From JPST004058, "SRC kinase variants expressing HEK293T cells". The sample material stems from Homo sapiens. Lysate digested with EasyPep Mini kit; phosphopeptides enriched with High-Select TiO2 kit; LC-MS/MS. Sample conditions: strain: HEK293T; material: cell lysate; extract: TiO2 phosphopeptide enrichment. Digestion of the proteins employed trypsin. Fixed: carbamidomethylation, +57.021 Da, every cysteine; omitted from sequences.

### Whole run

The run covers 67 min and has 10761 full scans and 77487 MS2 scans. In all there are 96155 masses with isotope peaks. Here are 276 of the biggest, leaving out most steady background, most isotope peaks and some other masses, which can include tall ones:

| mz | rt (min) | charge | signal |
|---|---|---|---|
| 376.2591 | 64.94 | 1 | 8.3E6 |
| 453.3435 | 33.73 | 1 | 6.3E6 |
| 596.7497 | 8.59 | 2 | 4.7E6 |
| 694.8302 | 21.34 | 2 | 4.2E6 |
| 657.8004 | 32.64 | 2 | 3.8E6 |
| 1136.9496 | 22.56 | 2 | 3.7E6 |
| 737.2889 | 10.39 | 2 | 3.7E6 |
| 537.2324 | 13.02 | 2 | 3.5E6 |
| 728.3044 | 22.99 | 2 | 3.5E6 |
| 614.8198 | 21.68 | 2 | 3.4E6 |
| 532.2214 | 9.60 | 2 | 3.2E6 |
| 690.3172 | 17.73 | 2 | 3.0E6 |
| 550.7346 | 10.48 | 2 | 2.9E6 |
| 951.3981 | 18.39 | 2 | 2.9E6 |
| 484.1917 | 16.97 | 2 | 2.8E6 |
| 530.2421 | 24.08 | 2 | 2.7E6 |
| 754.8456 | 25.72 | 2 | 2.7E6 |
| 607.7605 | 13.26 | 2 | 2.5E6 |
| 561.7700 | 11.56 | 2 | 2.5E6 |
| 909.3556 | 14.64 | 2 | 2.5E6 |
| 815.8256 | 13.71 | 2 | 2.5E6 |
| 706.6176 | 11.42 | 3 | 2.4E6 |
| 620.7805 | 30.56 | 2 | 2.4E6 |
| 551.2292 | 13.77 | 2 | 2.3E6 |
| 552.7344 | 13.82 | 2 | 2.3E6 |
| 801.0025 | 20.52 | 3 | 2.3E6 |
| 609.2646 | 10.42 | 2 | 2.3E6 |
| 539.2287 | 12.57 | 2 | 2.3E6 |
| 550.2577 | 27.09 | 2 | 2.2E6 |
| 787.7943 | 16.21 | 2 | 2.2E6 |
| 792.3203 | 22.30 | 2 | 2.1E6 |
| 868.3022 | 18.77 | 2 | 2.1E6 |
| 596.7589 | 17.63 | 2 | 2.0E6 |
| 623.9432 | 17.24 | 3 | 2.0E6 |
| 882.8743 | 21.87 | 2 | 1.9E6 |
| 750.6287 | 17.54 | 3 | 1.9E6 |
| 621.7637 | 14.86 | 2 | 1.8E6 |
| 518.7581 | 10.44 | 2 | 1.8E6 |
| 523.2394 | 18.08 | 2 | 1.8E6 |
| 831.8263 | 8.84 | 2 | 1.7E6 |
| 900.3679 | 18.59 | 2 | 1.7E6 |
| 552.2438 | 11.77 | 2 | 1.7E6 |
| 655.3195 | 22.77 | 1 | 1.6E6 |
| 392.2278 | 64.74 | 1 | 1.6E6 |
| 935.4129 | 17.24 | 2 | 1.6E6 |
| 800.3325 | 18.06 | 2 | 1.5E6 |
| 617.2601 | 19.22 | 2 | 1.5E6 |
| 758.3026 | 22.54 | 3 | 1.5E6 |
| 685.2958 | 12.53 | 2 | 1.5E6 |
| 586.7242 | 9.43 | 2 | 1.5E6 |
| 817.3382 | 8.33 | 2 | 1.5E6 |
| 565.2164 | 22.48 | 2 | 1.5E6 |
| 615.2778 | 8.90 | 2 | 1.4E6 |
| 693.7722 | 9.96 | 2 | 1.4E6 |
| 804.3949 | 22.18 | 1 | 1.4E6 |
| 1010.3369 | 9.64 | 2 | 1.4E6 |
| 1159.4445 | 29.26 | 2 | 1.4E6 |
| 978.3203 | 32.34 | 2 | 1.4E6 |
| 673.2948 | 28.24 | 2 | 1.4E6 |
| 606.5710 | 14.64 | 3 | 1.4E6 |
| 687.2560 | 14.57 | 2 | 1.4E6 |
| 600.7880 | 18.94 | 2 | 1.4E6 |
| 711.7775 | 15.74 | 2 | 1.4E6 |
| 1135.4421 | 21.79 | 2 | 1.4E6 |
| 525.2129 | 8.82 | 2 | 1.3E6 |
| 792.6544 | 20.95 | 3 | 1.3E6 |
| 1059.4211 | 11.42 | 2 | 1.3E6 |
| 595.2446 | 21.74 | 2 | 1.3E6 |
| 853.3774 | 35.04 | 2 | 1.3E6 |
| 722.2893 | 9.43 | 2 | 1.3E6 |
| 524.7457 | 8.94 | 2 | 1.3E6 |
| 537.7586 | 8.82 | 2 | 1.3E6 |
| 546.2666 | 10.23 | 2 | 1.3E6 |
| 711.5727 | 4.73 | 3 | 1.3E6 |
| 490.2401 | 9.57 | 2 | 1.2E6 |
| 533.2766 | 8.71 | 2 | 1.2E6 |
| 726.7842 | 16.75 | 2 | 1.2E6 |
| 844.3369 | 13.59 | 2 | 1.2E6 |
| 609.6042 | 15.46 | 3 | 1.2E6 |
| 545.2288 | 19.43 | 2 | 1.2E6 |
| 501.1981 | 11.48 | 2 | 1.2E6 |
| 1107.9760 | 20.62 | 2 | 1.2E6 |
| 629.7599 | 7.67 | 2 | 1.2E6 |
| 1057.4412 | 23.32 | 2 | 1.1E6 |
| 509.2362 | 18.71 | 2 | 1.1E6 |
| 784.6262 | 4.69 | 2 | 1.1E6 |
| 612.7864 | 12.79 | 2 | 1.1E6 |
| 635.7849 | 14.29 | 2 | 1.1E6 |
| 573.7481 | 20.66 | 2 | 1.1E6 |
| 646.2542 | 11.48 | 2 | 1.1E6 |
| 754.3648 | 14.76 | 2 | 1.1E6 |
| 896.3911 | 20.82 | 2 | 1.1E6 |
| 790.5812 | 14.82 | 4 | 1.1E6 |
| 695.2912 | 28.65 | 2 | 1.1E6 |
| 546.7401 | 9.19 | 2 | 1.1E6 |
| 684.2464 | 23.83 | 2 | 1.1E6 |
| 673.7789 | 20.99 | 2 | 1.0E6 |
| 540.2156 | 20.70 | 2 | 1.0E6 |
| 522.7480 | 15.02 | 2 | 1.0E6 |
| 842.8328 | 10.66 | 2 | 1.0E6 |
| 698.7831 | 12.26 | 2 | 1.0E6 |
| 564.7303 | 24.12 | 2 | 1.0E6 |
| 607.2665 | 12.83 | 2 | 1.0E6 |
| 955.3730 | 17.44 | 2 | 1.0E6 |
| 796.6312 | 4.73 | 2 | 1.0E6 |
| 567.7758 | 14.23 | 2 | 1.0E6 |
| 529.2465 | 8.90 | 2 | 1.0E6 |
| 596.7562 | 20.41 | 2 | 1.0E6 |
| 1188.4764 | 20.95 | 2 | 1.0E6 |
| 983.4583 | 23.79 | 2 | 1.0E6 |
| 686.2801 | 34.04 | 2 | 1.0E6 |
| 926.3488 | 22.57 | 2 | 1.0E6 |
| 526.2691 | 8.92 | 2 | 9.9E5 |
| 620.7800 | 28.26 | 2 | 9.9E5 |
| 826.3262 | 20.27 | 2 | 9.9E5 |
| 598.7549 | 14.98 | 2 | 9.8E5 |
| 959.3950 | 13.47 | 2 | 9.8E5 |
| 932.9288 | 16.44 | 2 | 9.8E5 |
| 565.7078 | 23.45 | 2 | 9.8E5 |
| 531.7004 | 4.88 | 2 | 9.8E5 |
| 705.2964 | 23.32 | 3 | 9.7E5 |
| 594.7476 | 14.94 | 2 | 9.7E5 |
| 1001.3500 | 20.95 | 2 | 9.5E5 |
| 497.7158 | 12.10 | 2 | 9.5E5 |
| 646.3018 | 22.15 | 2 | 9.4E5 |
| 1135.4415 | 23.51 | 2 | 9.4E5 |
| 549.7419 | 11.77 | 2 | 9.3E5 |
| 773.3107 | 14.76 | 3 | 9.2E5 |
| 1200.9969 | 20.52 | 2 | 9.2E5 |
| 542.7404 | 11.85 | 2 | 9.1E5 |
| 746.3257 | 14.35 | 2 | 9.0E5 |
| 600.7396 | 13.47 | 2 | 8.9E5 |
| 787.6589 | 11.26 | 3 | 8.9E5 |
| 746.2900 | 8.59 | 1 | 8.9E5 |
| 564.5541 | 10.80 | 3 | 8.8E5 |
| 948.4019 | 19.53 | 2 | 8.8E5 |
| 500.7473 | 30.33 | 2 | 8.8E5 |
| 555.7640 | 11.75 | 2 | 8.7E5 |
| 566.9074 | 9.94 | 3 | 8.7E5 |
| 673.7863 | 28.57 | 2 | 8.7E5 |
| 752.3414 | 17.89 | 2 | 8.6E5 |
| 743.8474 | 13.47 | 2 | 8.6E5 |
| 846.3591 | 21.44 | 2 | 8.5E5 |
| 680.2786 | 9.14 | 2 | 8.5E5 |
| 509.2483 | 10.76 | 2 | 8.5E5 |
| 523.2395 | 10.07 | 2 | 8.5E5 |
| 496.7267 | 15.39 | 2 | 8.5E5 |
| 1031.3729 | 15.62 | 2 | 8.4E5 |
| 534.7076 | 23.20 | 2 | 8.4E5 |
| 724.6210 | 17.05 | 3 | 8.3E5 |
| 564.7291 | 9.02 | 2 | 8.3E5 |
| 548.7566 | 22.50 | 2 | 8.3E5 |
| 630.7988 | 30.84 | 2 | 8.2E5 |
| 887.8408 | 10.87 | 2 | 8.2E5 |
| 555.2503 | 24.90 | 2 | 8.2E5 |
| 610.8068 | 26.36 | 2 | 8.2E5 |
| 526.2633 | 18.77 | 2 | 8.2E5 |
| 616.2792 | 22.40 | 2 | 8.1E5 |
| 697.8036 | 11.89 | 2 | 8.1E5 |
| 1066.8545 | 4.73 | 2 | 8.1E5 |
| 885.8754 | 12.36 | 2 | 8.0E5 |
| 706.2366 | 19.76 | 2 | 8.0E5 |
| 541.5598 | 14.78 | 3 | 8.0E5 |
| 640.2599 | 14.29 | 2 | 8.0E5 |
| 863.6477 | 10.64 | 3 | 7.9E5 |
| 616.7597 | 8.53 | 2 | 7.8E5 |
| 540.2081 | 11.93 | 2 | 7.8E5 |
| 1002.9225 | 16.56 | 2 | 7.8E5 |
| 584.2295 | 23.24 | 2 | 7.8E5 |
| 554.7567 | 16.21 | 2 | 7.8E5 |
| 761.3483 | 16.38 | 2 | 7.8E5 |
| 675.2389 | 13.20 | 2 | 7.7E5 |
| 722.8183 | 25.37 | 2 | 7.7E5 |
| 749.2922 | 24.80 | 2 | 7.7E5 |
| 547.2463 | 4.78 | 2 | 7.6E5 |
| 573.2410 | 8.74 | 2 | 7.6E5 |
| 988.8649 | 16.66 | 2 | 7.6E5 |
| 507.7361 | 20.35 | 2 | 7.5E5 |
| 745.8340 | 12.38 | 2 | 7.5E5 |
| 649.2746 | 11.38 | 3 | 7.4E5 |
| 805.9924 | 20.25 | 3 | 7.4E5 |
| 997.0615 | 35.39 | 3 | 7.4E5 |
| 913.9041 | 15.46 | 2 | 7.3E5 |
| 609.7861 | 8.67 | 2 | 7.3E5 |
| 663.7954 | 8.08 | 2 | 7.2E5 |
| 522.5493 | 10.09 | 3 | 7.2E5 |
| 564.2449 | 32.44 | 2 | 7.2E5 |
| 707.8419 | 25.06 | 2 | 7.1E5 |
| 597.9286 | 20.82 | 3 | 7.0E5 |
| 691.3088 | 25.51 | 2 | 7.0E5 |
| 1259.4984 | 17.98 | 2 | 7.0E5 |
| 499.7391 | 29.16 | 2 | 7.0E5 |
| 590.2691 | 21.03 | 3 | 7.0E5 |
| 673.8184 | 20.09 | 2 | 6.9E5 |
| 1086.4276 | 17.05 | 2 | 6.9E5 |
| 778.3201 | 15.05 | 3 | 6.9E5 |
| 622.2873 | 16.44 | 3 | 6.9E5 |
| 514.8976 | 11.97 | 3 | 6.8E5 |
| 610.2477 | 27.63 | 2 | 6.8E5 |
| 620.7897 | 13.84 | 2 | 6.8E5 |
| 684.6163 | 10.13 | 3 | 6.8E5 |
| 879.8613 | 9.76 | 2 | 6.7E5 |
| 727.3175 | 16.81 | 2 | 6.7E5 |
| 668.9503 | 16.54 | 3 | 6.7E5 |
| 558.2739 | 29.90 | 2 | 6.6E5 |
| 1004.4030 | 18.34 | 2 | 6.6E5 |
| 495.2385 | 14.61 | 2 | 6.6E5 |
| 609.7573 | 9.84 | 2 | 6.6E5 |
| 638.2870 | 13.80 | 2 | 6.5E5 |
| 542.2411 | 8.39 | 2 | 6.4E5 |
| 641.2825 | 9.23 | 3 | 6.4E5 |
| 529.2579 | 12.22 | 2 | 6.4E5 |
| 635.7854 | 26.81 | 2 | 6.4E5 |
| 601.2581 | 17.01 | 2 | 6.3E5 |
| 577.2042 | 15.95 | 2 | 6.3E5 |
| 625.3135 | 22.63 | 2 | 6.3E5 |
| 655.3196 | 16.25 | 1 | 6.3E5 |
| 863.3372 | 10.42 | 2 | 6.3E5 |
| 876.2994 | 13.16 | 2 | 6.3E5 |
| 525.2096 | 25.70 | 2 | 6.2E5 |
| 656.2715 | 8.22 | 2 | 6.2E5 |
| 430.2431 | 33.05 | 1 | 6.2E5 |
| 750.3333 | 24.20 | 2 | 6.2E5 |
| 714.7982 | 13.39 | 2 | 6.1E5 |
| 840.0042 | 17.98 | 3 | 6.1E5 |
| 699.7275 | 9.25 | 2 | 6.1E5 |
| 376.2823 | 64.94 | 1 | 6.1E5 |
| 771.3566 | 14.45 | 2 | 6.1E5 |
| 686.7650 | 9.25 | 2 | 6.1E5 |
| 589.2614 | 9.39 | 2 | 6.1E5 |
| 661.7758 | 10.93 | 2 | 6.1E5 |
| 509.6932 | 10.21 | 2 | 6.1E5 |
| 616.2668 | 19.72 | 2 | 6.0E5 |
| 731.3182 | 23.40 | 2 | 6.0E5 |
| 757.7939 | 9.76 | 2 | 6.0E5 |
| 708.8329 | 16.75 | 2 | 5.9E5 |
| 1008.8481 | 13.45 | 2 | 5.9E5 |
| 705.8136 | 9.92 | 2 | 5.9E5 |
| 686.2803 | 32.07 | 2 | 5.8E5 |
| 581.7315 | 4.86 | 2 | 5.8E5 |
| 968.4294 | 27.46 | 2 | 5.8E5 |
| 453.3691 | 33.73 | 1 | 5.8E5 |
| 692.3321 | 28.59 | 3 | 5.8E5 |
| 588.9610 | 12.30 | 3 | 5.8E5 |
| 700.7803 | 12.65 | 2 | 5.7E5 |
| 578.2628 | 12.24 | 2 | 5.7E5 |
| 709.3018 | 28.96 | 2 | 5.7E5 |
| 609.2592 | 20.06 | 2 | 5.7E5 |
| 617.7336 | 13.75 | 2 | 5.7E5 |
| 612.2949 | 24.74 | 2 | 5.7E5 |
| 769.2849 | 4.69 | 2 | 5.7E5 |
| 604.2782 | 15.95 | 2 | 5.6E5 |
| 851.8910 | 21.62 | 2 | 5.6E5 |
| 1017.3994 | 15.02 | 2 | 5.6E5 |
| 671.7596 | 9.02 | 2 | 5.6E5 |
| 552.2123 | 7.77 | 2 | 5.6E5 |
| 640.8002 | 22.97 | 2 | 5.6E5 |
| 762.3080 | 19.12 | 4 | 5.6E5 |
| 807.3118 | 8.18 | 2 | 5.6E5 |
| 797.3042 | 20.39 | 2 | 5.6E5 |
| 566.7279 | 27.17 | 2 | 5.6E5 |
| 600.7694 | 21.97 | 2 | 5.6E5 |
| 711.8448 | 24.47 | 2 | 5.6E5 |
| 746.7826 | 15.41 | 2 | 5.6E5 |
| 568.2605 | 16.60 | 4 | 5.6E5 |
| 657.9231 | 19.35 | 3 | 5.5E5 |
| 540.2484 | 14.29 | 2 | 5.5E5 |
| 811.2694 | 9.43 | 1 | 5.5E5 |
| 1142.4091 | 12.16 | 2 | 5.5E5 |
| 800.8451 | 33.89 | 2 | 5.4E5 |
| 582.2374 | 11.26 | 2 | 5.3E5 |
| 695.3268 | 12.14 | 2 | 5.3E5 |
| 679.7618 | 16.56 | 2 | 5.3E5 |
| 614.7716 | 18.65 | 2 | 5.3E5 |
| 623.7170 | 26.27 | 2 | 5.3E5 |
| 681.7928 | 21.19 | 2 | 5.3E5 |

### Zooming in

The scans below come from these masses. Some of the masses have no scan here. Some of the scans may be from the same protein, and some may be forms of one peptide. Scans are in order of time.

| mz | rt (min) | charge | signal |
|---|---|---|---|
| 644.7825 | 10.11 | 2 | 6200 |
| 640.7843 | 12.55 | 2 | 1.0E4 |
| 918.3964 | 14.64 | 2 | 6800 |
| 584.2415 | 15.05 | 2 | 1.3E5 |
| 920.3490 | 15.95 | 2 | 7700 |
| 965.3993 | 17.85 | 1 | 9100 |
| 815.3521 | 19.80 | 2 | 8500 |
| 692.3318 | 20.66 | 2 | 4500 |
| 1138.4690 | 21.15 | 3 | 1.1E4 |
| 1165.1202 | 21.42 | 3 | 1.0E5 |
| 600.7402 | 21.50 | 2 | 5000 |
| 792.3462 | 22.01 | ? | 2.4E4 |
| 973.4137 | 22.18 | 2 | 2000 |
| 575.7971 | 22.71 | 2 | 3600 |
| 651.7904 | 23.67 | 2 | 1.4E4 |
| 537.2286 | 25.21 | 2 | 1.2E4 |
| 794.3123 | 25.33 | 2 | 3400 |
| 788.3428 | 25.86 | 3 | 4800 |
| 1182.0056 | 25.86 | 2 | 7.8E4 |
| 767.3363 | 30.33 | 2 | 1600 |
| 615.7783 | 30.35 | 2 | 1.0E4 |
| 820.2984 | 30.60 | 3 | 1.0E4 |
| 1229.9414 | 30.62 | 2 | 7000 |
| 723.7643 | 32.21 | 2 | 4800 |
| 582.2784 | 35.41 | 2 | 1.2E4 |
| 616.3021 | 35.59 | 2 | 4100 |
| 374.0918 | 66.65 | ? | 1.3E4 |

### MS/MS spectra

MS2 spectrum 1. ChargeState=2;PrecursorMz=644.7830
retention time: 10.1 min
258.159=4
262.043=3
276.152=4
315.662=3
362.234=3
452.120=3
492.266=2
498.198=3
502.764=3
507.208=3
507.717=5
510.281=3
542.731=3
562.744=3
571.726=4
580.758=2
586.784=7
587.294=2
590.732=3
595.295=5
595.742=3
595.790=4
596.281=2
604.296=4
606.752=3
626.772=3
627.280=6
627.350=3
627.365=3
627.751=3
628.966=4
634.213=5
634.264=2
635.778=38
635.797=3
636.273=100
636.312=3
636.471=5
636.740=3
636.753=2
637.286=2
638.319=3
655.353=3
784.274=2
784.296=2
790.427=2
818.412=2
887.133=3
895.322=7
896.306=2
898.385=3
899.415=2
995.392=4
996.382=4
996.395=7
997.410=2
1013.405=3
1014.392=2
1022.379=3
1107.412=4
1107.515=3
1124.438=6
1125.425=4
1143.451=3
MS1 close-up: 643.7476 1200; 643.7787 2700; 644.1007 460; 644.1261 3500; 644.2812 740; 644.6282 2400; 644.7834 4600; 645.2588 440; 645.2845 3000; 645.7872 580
Annotation: y_2 +EK (276.15), y_4 +Y(ph)D (634.21), y_8++ (580.76), b_5 (655.35), b_6 +Y(ph) (898.39), b_7 +D (1013.41), b_7++ (507.21), b_8++ +E (571.73), y_8-NH3 (1143.45), b_5-NH3 (638.32), b_7-H2O (995.39), b_7-NH3 (996.38), b_7-H2O++ (498.20), b_8-H2O (1124.44), b_8-NH3 (1125.43), precursor-H3PO4++ (595.79), precursor-H2O++ (635.78), precursor-NH3++ (636.27)
Plausible peptides:
  QLREQY(ph)DEK (high)
Source protein: Poly(A)-specific ribonuclease PARN (PARN, O95453)

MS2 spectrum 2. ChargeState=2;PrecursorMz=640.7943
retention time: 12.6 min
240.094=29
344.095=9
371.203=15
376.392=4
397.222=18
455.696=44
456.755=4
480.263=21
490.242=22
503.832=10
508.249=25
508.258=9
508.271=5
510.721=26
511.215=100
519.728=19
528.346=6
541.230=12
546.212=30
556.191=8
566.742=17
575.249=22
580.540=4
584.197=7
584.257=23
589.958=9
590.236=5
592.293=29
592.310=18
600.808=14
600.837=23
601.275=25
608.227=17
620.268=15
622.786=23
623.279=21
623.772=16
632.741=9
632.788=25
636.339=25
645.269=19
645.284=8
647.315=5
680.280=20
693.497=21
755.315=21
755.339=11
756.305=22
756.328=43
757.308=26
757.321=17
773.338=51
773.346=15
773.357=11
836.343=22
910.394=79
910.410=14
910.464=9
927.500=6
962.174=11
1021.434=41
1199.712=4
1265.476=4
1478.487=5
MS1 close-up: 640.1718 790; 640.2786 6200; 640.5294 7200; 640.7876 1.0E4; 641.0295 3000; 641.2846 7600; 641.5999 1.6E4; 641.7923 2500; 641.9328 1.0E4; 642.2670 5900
Annotation: y_4 (546.21), y_5 +V (645.27), y_6 +Q (773.34), y_7 +H (910.39), y_7++ (455.70), y_8++ +Q (519.73), y_9++ +E (584.26), b_4 (508.25), y_6-NH3 (756.31), y_8-NH3 (1021.43), y_8-NH3++ (511.22), y_9-H2O++ (575.25), b_4-H2O (490.24), int HQVY(ph) (608.23)
Plausible peptides:
  LEQHQVY(ph)GAR (high)
Source protein: Rho GTPase-activating protein 32 (ARHGAP32, A7KAX9)

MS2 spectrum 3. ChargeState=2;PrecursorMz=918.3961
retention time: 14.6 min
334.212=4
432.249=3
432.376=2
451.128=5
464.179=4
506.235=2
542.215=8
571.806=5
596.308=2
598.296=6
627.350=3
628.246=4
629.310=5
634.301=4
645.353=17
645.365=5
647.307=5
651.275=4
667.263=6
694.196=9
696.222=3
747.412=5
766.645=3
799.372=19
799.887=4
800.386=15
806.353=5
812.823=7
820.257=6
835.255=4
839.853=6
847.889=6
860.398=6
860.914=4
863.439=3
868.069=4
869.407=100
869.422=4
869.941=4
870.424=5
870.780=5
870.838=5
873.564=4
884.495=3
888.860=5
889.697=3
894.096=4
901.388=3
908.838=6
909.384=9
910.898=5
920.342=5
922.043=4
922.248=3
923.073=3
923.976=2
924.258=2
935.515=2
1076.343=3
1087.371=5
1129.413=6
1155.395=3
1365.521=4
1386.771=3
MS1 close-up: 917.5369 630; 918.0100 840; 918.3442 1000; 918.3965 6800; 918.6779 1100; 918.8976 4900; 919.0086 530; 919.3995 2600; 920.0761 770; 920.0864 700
Annotation: y_8++ (571.81), b_4 (451.13), b_6 +DQ (694.20), precursor-H3PO4++ (869.41), precursor-H2O++ (909.38)
Plausible peptides:
  DPAS(ph)DQMKHWKEQR (low)
Source protein: Catalase (CAT, P00432, Bos taurus), a common contaminant, if the peptide is right

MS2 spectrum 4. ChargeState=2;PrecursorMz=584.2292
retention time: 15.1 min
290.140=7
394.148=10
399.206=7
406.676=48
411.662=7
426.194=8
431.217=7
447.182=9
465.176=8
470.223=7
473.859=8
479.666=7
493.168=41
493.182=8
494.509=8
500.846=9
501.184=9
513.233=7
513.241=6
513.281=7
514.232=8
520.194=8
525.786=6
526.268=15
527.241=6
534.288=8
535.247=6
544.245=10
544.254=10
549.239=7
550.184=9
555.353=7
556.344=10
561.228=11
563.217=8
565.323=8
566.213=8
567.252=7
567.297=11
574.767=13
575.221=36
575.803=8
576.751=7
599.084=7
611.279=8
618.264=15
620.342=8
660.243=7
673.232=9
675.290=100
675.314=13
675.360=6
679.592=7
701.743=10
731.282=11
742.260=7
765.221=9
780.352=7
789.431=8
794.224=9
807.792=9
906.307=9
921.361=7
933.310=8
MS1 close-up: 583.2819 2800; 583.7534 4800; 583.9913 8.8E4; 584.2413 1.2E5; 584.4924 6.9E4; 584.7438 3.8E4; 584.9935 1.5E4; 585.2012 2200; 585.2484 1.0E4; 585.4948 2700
Annotation: y_4 (618.26), y_5 +G (675.29), y_6++ +H (406.68), b_4 (493.17), b_5 +G (550.18), b_7 +Y(ph)I (906.31), y_8-NH3++ (520.19), a_4 (465.18), precursor-H3PO4++ (535.25), precursor-H2O++ (575.22)
Plausible peptides:
  (pyro)-QDEHGY(ph)ISR (fairly high)
Source protein: Heat shock protein beta-1 (HSPB1, P04792)

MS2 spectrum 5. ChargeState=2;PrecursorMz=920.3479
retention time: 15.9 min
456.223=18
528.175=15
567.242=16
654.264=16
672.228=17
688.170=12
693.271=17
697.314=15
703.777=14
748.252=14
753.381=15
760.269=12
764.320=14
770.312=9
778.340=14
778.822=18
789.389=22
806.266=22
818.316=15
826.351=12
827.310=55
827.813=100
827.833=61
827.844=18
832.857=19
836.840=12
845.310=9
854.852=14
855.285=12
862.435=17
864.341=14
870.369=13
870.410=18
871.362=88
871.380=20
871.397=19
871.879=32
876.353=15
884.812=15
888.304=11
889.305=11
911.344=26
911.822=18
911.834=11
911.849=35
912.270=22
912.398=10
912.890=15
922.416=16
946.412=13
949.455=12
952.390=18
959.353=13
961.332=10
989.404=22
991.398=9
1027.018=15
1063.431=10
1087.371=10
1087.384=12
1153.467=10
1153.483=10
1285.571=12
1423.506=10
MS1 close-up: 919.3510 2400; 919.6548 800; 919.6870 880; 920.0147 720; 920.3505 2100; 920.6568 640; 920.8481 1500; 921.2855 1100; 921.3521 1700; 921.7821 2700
Annotation: y_4 (528.18), y_7 +EAC (888.30), y_9 +QA (1087.38), y_15++ (827.31), y_16++ +D (884.81), b_10 (952.39), y_9-H3PO4 (989.40), y_13-H2O (1423.51), y_15-H2O++ (818.32), b_9-NH3 (864.34), b_11-H2O (1063.43), precursor-H3PO4++ (871.36), precursor-H2O++ (911.34), precursor-NH3++ (911.83), y_15++ isotope (827.81), y_7 isotope (889.31), precursor-H2O++ isotope (911.85)
Plausible peptides:
  ADPDGPEAQAEACS(ph)GER (fairly high)
Source protein: H/ACA ribonucleoprotein complex subunit 2 (NHP2, Q9NX24)

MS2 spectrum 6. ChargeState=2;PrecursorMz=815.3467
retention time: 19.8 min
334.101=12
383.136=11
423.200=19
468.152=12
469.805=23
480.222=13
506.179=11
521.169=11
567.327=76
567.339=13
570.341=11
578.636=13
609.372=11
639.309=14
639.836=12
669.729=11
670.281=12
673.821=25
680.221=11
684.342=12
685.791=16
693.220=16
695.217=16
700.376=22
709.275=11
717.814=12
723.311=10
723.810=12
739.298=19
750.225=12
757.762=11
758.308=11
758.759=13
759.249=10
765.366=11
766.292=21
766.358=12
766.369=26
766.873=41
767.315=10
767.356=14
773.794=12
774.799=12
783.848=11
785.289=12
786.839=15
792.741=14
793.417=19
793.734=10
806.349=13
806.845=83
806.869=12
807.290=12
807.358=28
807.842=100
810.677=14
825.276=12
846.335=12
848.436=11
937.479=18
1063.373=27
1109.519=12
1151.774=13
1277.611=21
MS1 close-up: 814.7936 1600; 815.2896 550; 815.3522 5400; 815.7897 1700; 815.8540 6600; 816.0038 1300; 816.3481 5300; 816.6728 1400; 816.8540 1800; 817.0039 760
Annotation: y_5 (567.33), y_7 +PE (793.42), y_9 +GS (937.48), y_11 +GD (1109.52), y_13 +PA (1277.61), y_13++ (639.31), y_15++ +QS(ph) (786.84), b_5 (521.17), b_7 +GD (693.22), b_11 (1063.37), y_14-H3PO4++ (673.82), b_5-H3PO4 (423.20), b_6-H3PO4 (480.22), b_9-H3PO4 (739.30), precursor-H3PO4++ (766.36), precursor-H2O++ (806.35), precursor-NH3++ (806.85)
Plausible peptides:
  GQS(ph)PAGDGSPEPPTPR (high)
Source protein: Nucleolar protein 6 (NOL6, Q9H6R4)

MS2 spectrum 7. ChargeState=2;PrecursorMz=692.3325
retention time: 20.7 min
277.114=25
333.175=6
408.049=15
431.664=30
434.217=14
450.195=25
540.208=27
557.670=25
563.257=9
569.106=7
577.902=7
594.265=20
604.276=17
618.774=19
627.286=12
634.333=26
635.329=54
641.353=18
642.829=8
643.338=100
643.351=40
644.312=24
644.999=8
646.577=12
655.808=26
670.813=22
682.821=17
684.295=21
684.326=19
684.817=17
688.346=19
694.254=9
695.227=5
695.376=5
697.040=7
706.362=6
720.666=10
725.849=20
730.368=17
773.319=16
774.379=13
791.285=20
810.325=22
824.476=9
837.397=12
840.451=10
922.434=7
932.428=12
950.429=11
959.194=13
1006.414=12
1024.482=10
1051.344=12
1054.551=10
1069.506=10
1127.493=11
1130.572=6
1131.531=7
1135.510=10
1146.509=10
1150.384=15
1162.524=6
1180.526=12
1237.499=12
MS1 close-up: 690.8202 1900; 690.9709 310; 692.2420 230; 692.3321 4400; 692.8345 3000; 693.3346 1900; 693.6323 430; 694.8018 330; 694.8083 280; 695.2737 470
Annotation: y_3 +EGK (333.18), y_4 +T (434.22), b_8 (950.43), b_10 +TE (1180.53), b_8-H2O (932.43), b_10-H2O (1162.52), a_8 (922.43), precursor-H3PO4++ (643.34)
Plausible peptides:
  RPSSS(ph)EIITEGK (very low)
  RPS(ph)SSEIITEGK (very low)
  RPSS(ph)SEIITEGK (very low)
Positional isomers that this scan does not fully resolve.
Source protein: Sentrin-specific protease 7 (SENP7, Q9BQF6)

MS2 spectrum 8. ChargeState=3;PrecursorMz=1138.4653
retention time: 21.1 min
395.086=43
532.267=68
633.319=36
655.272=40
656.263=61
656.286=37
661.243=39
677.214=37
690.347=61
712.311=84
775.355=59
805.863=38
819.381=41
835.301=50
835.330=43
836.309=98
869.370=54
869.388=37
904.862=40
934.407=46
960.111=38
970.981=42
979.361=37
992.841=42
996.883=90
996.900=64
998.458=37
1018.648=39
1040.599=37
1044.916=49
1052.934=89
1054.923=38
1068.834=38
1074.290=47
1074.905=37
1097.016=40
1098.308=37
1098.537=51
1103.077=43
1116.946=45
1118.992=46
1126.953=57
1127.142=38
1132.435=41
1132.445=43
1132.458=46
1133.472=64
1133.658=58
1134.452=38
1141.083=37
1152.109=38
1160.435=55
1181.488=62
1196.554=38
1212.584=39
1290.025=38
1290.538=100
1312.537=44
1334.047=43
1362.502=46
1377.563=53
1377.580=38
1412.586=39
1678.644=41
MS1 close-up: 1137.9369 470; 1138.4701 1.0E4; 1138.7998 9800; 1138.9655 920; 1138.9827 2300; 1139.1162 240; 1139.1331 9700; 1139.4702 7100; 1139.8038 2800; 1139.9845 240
Annotation: y_5 (532.27), y_6 +T (633.32), y_7 +G (690.35), y_8 +E (819.38), y_9 +D (934.41), y_11 +CS (1181.49), y_13++ +GA (655.27), y_24++ (1290.03), y_27++ +ASS (1412.59), b_8 (661.24), b_10 +SS (835.30), y_20-H2O++ (1052.93), precursor-H2O+++ (1132.46), y_24++ isotope (1290.54)
Plausible peptides:
  EGGGDSSASSPTEEEQEQGEIGACSDEGTAQEGK (fairly high)
Source protein: MARCKS-related protein (MARCKSL1, P49006)

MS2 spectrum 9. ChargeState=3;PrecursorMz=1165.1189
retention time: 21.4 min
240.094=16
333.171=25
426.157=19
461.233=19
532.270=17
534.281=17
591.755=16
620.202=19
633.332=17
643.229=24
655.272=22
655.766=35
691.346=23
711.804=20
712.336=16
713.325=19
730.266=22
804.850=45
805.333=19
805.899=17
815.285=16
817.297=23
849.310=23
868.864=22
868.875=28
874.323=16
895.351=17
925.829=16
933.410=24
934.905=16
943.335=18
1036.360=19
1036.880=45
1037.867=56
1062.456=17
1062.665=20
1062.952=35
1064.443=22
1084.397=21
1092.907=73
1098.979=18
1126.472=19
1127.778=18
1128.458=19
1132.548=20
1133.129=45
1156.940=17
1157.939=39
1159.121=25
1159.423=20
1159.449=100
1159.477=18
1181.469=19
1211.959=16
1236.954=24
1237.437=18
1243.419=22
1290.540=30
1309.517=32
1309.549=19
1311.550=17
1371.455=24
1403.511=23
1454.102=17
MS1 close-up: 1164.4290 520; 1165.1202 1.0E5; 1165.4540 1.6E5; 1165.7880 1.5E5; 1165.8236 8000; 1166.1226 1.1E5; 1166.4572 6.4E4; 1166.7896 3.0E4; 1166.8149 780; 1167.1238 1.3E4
Annotation: y_3 +EGK (333.17), y_4 +Q (461.23), y_5 +A (532.27), y_6 +T (633.33), y_11 (1181.47), y_13 +GA (1309.52), y_13++ (655.27), y_14++ +I (711.80), y_16++ +GE (804.85), y_17++ +Q (868.88), y_18++ +E (933.41), y_21++ +EEQ (1126.47), b_14 (1371.46), b_8-H2O (643.23), b_9-H2O (730.27), b_10-H3PO4 (817.30), precursor-H2O+++ (1159.12), precursor-NH3+++ (1159.45)
Plausible peptides:
  EGGGDSSASS(ph)PTEEEQEQGEIGACSDEGTAQEGK (very low)
  EGGGDS(ph)SASSPTEEEQEQGEIGACSDEGTAQEGK (very low)
  EGGGDSS(ph)ASSPTEEEQEQGEIGACSDEGTAQEGK (very low)
  EGGGDSSAS(ph)SPTEEEQEQGEIGACSDEGTAQEGK (very low)
Positional isomers that this scan does not fully resolve.
Source protein: MARCKS-related protein (MARCKSL1, P49006)

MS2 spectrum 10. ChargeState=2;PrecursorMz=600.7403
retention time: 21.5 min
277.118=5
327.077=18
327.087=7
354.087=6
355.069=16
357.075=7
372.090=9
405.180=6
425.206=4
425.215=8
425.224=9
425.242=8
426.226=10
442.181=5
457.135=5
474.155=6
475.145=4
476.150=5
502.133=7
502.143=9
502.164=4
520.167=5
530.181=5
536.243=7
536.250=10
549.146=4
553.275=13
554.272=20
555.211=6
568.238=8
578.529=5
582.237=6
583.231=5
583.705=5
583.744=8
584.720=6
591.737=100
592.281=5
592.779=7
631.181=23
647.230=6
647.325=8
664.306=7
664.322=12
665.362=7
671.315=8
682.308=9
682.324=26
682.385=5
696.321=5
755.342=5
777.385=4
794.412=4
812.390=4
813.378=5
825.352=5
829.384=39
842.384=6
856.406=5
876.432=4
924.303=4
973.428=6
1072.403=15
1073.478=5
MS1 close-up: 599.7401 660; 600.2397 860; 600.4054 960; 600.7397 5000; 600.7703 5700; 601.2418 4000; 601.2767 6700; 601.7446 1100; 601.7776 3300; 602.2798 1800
Annotation: y_3 +YSR (425.22), y_4 +Q (553.28), y_5 +E (682.31), y_6 +F (829.38), y_7 +Y(ph) (1072.40), b_2 +QY(ph) (372.09), y_4-NH3 (536.24), y_5-H2O (664.31), b_2-H2O (354.09), b_2-NH3 (355.07), b_3-NH3 (502.13), b_4-NH3 (631.18), precursor-H2O++ (591.74), int FE (277.12), int FEQY (568.24)
Plausible peptides:
  QY(ph)FEQYSR (high)
Source protein: Tight junction protein 1 (TJP1, Q07157)

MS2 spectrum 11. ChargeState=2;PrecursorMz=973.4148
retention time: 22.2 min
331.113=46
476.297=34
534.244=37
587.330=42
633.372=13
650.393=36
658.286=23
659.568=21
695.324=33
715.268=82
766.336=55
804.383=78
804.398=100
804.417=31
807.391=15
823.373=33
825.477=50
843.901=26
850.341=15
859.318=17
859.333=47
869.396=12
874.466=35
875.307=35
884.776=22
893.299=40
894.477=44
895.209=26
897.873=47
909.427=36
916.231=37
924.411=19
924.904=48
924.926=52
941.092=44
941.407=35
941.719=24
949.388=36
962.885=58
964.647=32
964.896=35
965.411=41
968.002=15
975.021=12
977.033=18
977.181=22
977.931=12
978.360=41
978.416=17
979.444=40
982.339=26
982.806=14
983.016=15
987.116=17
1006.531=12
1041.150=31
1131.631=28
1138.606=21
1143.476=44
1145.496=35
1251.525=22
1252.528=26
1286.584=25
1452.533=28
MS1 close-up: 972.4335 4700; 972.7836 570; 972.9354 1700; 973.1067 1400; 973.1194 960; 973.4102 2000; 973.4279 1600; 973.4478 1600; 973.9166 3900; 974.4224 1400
Annotation: y_11 (1251.53), b_5 (695.32), b_7 +GA (823.37), precursor-H3PO4++ (924.41), precursor-NH3++ (964.90), y_11 isotope (1252.53)
Plausible peptides:
  YRPYDGAAS(ph)AYAQNYR (very low)
  YRPYDGAASAYAQNY(ph)R (very low)
  YRPYDGAASAY(ph)AQNYR (very low)
Positional isomers that this scan does not fully resolve.
Source protein: Protein transport protein Sec16A (SEC16A, O15027), if the peptide is right

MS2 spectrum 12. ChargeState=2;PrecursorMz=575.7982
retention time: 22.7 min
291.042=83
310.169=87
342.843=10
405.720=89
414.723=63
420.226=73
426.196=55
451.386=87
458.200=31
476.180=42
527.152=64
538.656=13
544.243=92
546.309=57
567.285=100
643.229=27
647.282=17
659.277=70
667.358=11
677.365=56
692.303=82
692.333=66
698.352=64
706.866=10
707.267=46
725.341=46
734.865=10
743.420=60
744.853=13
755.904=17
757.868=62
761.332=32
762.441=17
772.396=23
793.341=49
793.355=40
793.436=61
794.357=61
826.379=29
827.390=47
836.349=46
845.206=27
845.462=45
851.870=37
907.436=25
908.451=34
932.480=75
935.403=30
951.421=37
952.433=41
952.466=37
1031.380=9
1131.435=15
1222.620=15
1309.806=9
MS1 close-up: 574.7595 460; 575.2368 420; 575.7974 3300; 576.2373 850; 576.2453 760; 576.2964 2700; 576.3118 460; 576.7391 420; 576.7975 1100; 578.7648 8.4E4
Annotation: no ion series assigned
Plausible peptides: no peptide assigned

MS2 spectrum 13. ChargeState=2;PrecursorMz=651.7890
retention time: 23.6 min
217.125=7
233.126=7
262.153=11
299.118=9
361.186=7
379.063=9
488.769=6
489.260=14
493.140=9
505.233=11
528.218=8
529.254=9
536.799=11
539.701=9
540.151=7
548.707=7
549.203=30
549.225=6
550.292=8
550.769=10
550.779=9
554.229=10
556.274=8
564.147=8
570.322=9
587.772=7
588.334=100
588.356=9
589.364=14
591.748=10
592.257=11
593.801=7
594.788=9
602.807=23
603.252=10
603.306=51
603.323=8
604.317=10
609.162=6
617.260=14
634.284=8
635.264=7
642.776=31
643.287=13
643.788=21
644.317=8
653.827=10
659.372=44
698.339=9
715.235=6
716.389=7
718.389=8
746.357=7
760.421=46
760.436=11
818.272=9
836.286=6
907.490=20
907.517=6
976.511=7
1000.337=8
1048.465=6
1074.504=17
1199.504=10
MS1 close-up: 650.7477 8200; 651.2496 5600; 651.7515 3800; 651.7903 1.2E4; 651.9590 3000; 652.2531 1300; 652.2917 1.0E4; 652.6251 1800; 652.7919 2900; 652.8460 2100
Annotation: y_6 (588.33), y_7 +A (659.37), y_8 +T (760.42), y_9 +F (907.49), y_6-H2O (570.32), y_10-H3PO4 (976.51), b_3-NH3 (379.06), b_6-H3PO4 (617.26), precursor-H3PO4++ (602.81)
Plausible peptides:
  NNS(ph)FTAPSTVGK (fairly high)
Source protein: Poly(A)-specific ribonuclease PARN (PARN, O95453)

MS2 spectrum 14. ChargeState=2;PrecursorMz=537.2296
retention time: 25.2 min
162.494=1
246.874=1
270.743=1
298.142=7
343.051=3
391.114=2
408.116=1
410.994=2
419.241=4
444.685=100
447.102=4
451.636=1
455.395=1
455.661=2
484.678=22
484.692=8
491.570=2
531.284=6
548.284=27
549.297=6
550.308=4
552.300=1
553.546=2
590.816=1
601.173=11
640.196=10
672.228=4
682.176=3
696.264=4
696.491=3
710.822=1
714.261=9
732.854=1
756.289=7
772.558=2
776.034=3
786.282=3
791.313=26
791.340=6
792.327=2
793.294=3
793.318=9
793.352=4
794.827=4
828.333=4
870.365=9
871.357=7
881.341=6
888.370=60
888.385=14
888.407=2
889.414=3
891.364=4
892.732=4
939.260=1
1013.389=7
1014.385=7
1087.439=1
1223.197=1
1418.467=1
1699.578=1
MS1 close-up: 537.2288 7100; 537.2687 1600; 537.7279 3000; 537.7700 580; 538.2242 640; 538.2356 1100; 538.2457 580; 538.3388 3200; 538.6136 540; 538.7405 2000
Annotation: y_3 +MIR (419.24), y_4 +E (548.28), y_5 +Y(ph) (791.31), y_6 +P (888.37), y_6++ (444.69), int PY(ph)EM (601.17)
Plausible peptides:
  ANPY(ph)EMIR (high)
Source protein: Cap-specific mRNA (nucleoside-2'-O-)-methyltransferase 1 (CMTR1, Q8N1G2)

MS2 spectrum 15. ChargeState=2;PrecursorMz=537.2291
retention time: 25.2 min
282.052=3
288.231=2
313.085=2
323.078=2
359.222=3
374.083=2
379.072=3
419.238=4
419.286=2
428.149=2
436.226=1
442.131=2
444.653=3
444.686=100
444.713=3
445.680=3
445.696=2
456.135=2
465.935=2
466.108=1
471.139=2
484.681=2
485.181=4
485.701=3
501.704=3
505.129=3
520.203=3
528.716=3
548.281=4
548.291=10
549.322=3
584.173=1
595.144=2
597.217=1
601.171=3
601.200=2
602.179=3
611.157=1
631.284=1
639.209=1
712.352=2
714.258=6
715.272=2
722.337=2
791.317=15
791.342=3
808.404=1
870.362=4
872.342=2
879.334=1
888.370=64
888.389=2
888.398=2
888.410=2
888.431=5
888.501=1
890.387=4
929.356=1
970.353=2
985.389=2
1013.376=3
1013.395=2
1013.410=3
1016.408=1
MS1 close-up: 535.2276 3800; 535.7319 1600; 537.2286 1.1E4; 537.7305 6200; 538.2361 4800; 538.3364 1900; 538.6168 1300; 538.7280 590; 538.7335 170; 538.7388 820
The same precursor as scan 14 and at about the same time. The peaks in common include scan 14's y_3, y_4, y_5, y_6 and y_6++.
Annotation: y_3 +MIR (419.24), y_4 +E (548.28), y_5 +Y(ph) (791.32), y_6 +P (888.37), y_6++ (444.69), y_7++ +N (501.70), y_6-H2O (870.36), y_7-NH3 (985.39), precursor-NH3++ (528.72), int NPY(ph)E (584.17), int PY(ph)EM (601.17)
Plausible peptides:
  ANPY(ph)EMIR (high)
Source protein: Cap-specific mRNA (nucleoside-2'-O-)-methyltransferase 1 (CMTR1, Q8N1G2)

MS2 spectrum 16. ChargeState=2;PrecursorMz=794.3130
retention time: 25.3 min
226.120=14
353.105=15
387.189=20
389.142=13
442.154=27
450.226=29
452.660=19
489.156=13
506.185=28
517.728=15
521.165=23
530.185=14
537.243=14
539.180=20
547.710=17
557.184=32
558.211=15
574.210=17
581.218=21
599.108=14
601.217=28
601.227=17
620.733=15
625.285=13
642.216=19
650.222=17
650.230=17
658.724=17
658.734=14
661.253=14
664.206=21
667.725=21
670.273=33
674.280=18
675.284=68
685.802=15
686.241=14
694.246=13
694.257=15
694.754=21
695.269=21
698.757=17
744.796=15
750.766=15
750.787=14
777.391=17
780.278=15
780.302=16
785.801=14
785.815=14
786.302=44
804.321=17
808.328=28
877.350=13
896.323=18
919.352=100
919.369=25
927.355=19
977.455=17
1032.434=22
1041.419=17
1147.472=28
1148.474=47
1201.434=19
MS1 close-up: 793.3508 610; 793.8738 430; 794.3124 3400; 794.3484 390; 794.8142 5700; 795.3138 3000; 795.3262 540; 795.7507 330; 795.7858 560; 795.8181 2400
Annotation: y_4 (450.23), y_6 +SY(ph) (780.30), y_7 +F (927.36), y_8 +N (1041.42), y_9 +C (1201.43), y_9++ (601.22), y_10++ +D (658.73), y_11++ +A (694.26), y_12++ +L (750.79), b_4 (387.19), b_6 +CN (661.25), b_7 +F (808.33), y_10-NH3++ (650.22), b_8-H2O (877.35), precursor-NH3++ (785.80), y_11++ isotope (694.75)
Plausible peptides:
  SLADCNFSY(ph)TSSR (fairly high)
Source protein: Rapamycin-insensitive companion of mTOR (RICTOR, Q6R327)

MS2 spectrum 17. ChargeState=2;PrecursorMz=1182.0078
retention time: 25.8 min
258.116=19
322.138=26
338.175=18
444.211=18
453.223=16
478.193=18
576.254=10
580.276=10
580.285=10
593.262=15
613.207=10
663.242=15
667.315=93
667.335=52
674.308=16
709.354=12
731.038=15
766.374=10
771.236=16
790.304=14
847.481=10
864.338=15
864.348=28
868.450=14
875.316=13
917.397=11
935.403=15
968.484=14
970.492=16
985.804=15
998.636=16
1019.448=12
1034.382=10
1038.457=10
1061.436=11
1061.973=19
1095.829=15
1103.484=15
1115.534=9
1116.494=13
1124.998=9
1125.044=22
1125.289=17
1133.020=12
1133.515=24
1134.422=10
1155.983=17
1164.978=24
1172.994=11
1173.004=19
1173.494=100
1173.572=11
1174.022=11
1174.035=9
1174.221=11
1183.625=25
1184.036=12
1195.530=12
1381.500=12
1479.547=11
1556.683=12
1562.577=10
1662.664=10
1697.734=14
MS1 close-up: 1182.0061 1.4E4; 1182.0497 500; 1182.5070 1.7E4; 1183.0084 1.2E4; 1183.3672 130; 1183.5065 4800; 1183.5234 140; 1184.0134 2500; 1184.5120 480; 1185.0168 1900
Annotation: y_4 (580.29), y_5 +S (667.32), y_6 +V (766.37), y_8 +TT (968.48), y_14 (1556.68), y_19++ (1061.44), b_4 (444.21), b_8 (864.35), y_10-NH3 (1195.53), b_7-H3PO4 (709.35), b_7-NH3 (790.30), b_11-NH3 (1134.42), b_14-NH3 (1479.55), precursor-H3PO4++ (1133.02), precursor-H2O++ (1173.00), precursor-NH3++ (1173.49), precursor-H3PO4++ isotope (1133.52)
Plausible peptides:
  QIDSS(ph)PVGGETDETTVSQNYR (fairly high)
Source protein: Protein transport protein Sec16A (SEC16A, O15027)

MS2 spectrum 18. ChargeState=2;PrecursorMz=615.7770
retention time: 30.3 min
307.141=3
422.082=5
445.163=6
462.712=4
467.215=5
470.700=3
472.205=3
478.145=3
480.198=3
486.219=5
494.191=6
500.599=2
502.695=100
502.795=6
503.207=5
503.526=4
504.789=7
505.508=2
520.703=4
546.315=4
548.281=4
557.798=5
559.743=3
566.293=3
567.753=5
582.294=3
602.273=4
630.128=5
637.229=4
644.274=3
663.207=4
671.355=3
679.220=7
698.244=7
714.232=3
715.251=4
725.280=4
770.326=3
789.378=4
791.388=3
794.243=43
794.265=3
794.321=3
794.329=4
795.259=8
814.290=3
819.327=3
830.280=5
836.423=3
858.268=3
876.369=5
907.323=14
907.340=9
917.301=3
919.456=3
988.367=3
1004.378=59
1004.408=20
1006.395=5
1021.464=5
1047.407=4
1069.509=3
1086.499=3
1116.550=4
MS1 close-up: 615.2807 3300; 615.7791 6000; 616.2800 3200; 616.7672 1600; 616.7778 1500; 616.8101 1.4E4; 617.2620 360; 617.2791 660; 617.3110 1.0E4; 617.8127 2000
Annotation: y_2 +CK (307.14), y_4 +EY(ph) (679.22), y_5 +D (794.24), y_6 +I (907.32), y_7 +P (1004.38), y_7++ (502.70), y_6-H2O++ (445.16), int PIDEY(ph) (698.24), int PIDEY(ph)C (858.27)
Plausible peptides:
  LIPIDEY(ph)CK (high)
Source protein: SH3 and PX domain-containing protein 2B (SH3PXD2B, A1X283)

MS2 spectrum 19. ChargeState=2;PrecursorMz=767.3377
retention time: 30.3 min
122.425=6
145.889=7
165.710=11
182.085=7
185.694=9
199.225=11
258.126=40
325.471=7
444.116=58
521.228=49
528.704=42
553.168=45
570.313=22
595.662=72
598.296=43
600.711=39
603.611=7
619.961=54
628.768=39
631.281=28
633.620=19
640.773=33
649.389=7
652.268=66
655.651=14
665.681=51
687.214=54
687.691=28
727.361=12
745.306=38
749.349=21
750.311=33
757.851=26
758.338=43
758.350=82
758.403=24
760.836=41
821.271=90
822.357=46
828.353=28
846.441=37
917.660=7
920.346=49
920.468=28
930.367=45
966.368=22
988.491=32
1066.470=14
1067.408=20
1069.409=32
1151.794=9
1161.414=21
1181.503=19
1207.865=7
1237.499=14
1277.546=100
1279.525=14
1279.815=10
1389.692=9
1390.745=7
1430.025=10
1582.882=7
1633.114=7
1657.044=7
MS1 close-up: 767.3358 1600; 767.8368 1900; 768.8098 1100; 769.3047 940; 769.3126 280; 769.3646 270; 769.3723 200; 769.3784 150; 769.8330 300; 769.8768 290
Annotation: y_7 (821.27), y_8 +V (920.35), y_9 +F (1067.41), y_11 +PL (1277.55), precursor-H2O++ (758.34)
Plausible peptides:
  QQPLFVSGGDDY(ph)K (fairly high)
Source protein: Coatomer subunit alpha (COPA, P53621)

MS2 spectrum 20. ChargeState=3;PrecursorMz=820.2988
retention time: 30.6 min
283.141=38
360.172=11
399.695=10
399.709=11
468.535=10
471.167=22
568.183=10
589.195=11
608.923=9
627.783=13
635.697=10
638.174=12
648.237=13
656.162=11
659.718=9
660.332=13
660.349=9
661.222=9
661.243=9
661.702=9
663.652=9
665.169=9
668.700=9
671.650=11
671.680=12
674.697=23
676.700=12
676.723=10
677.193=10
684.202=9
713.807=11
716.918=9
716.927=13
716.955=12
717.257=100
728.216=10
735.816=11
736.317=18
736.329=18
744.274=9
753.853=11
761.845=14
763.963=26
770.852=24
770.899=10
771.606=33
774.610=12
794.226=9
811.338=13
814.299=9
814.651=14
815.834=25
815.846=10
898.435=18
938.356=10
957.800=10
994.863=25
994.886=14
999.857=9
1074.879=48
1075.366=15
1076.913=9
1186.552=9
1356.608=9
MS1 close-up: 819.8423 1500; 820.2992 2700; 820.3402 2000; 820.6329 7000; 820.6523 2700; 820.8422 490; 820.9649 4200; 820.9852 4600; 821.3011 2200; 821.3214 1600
Annotation: y_6 (660.33), y_8 +TH (898.44), y_10++ +Y(ph)L (627.78), y_12++ +DT (735.82), y_13++ +C (815.83), y_15++ +DY(ph) (994.86), y_16++ +C (1074.88), y_16+++ (716.92), b_3 +FYC (471.17), b_13++ (957.80), b_4-H2O (568.18), a_2 (283.14), precursor-H2O+++ (814.30), y_12++ isotope (736.32)
Plausible peptides:
  FYCDY(ph)CDTY(ph)LTHDSPSVR (fairly high)
Source protein: U1 small nuclear ribonucleoprotein C (SNRPC, P09234)

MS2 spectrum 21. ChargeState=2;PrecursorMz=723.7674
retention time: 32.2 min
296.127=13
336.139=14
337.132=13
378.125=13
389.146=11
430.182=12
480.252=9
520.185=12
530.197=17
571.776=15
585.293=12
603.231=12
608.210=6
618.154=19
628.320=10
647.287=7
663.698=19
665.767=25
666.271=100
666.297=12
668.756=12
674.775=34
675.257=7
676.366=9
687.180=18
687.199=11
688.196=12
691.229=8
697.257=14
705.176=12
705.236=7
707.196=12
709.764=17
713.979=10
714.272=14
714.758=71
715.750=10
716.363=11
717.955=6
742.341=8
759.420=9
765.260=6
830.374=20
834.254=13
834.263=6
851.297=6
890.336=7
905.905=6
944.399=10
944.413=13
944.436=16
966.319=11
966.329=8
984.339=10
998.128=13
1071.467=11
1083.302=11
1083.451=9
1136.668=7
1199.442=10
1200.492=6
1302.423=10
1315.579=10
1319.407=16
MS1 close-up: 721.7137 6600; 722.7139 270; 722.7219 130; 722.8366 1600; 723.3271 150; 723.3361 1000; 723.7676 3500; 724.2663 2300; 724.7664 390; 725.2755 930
Annotation: y_6 (742.34), y_8 +DS (944.40), b_5 (618.15), b_5-H3PO4 (520.19), b_6-H2O (687.18), b_7-H2O (834.25), b_9-H3PO4 (984.34), precursor-H3PO4++ (674.78), precursor-H2O++ (714.76)
Plausible peptides:
  (pyro)-QHS(ph)SDSFDDAFK (low)
  (pyro)-QHSS(ph)DSFDDAFK (very low)
Positional isomers that this scan does not fully resolve.
Source protein: Cap-specific mRNA (nucleoside-2'-O-)-methyltransferase 1 (CMTR1, Q8N1G2)

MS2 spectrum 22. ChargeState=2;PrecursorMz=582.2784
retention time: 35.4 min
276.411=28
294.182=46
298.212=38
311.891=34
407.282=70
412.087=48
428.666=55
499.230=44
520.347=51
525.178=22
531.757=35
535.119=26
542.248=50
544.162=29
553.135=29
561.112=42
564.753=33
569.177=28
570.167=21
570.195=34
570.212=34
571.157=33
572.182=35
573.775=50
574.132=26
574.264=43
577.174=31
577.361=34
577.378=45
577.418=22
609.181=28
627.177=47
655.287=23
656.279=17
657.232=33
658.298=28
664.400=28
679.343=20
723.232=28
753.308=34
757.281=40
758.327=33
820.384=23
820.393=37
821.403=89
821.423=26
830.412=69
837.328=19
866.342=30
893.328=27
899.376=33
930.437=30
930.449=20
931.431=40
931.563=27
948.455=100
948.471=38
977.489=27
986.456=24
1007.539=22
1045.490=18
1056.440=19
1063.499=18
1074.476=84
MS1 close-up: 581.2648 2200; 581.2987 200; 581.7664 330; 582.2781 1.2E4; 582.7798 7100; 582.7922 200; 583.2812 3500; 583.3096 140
Annotation: y_2 +FK (294.18), y_4 +IL (520.35), y_5 +G (577.38), y_6 +Y(ph) (820.39), y_7 +Q (948.46), y_8++ +N (531.76), b_6 (757.28), y_7-NH3 (931.43), y_8-NH3 (1045.49), b_4-H2O (569.18), b_4-NH3 (570.17), b_5-NH3 (627.18), precursor-NH3++ (573.78)
Plausible peptides:
  TNQY(ph)GILFK (high)
Source protein: Superkiller complex protein 8 (SKIC8, Q9GZS3)

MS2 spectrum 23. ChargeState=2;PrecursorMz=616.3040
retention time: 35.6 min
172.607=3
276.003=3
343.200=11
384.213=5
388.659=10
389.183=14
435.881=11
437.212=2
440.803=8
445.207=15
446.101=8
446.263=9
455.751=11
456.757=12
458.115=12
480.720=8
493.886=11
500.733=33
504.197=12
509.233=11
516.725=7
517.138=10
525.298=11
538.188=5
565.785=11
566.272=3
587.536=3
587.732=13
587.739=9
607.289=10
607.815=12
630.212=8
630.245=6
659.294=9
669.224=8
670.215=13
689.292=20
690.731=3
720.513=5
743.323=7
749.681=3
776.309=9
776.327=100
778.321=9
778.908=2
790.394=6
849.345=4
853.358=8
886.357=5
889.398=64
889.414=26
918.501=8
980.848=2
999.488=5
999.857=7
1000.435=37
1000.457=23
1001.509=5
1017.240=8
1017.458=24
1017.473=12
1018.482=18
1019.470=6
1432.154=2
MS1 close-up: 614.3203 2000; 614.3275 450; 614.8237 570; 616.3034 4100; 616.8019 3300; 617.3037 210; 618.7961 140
Annotation: y_4 (446.26), y_5 +Y(ph) (689.29), y_6 +S (776.33), y_6++ (388.66), y_7 +I (889.41), y_7++ (445.21), y_8 +Q (1017.46), y_8++ (509.23), y_9++ +L (565.79), b_3 +TLQ (343.20), y_8-NH3 (1000.44), b_5-H2O (525.30), precursor-H2O++ (607.29), int SY(ph)D (446.10), int SY(ph)DA (517.14)
Plausible peptides:
  TLQISY(ph)DALK (high)
Source protein: Endosome-associated-trafficking regulator 1 (ENTR1, Q96C92)

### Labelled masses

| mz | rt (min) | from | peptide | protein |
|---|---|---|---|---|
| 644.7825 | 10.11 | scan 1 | QLREQY(ph)DEK | PARN |
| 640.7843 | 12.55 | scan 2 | LEQHQVY(ph)GAR | ARHGAP32 |
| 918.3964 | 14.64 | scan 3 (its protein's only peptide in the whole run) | DPAS(ph)DQMKHWKEQR (uncertain) | CAT of Bos taurus, a contaminant, if the peptide is right (rests on one peptide) |
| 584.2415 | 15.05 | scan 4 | (pyro)-QDEHGY(ph)ISR | HSPB1 |
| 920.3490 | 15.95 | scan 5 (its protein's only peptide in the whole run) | ADPDGPEAQAEACS(ph)GER | NHP2 (rests on one peptide) |
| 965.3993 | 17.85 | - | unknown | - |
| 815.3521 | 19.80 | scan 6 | GQS(ph)PAGDGSPEPPTPR | NOL6 |
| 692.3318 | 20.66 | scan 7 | RPSSS(ph)EIITEGK (site uncertain) | SENP7 |
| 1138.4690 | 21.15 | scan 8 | EGGGDSSASSPTEEEQEQGEIGACSDEGTAQEGK | MARCKSL1 |
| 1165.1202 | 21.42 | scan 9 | EGGGDSSASS(ph)PTEEEQEQGEIGACSDEGTAQEGK (site uncertain) | MARCKSL1 |
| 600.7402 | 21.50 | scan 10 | QY(ph)FEQYSR | TJP1 |
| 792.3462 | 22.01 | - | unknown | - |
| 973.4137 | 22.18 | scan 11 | YRPYDGAAS(ph)AYAQNYR (only a guess) | SEC16A, if the peptide is right |
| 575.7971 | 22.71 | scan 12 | unknown | - |
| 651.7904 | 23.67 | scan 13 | NNS(ph)FTAPSTVGK | PARN |
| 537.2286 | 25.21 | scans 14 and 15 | ANPY(ph)EMIR | CMTR1 |
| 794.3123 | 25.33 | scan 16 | SLADCNFSY(ph)TSSR | RICTOR |
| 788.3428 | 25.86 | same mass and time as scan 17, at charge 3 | QIDSS(ph)PVGGETDETTVSQNYR | SEC16A |
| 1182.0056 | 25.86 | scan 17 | QIDSS(ph)PVGGETDETTVSQNYR | SEC16A |
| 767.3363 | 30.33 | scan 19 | QQPLFVSGGDDY(ph)K | COPA |
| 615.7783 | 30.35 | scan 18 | LIPIDEY(ph)CK | SH3PXD2B |
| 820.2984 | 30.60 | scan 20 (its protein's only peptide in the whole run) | FYCDY(ph)CDTY(ph)LTHDSPSVR | SNRPC (rests on one peptide) |
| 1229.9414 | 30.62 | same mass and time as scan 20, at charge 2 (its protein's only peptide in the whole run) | FYCDY(ph)CDTY(ph)LTHDSPSVR | SNRPC (rests on one peptide) |
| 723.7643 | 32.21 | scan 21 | (pyro)-QHS(ph)SDSFDDAFK (site uncertain) | CMTR1 |
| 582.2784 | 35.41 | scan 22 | TNQY(ph)GILFK | SKIC8 |
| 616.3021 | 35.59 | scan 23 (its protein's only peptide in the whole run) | TLQISY(ph)DALK | ENTR1 (rests on one peptide) |
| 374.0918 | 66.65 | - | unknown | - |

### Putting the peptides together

- Scans 1 and 13: 2 peptides of Poly(A)-specific ribonuclease PARN (PARN, O95453). These scans cover residues 141-149 and 555-566 of its 639 residues.
- Scans 14, 15 and 21: 2 peptides of Cap-specific mRNA (nucleoside-2'-O-)-methyltransferase 1 (CMTR1, Q8N1G2). These scans cover residues 61-72 and 221-228 of its 835 residues.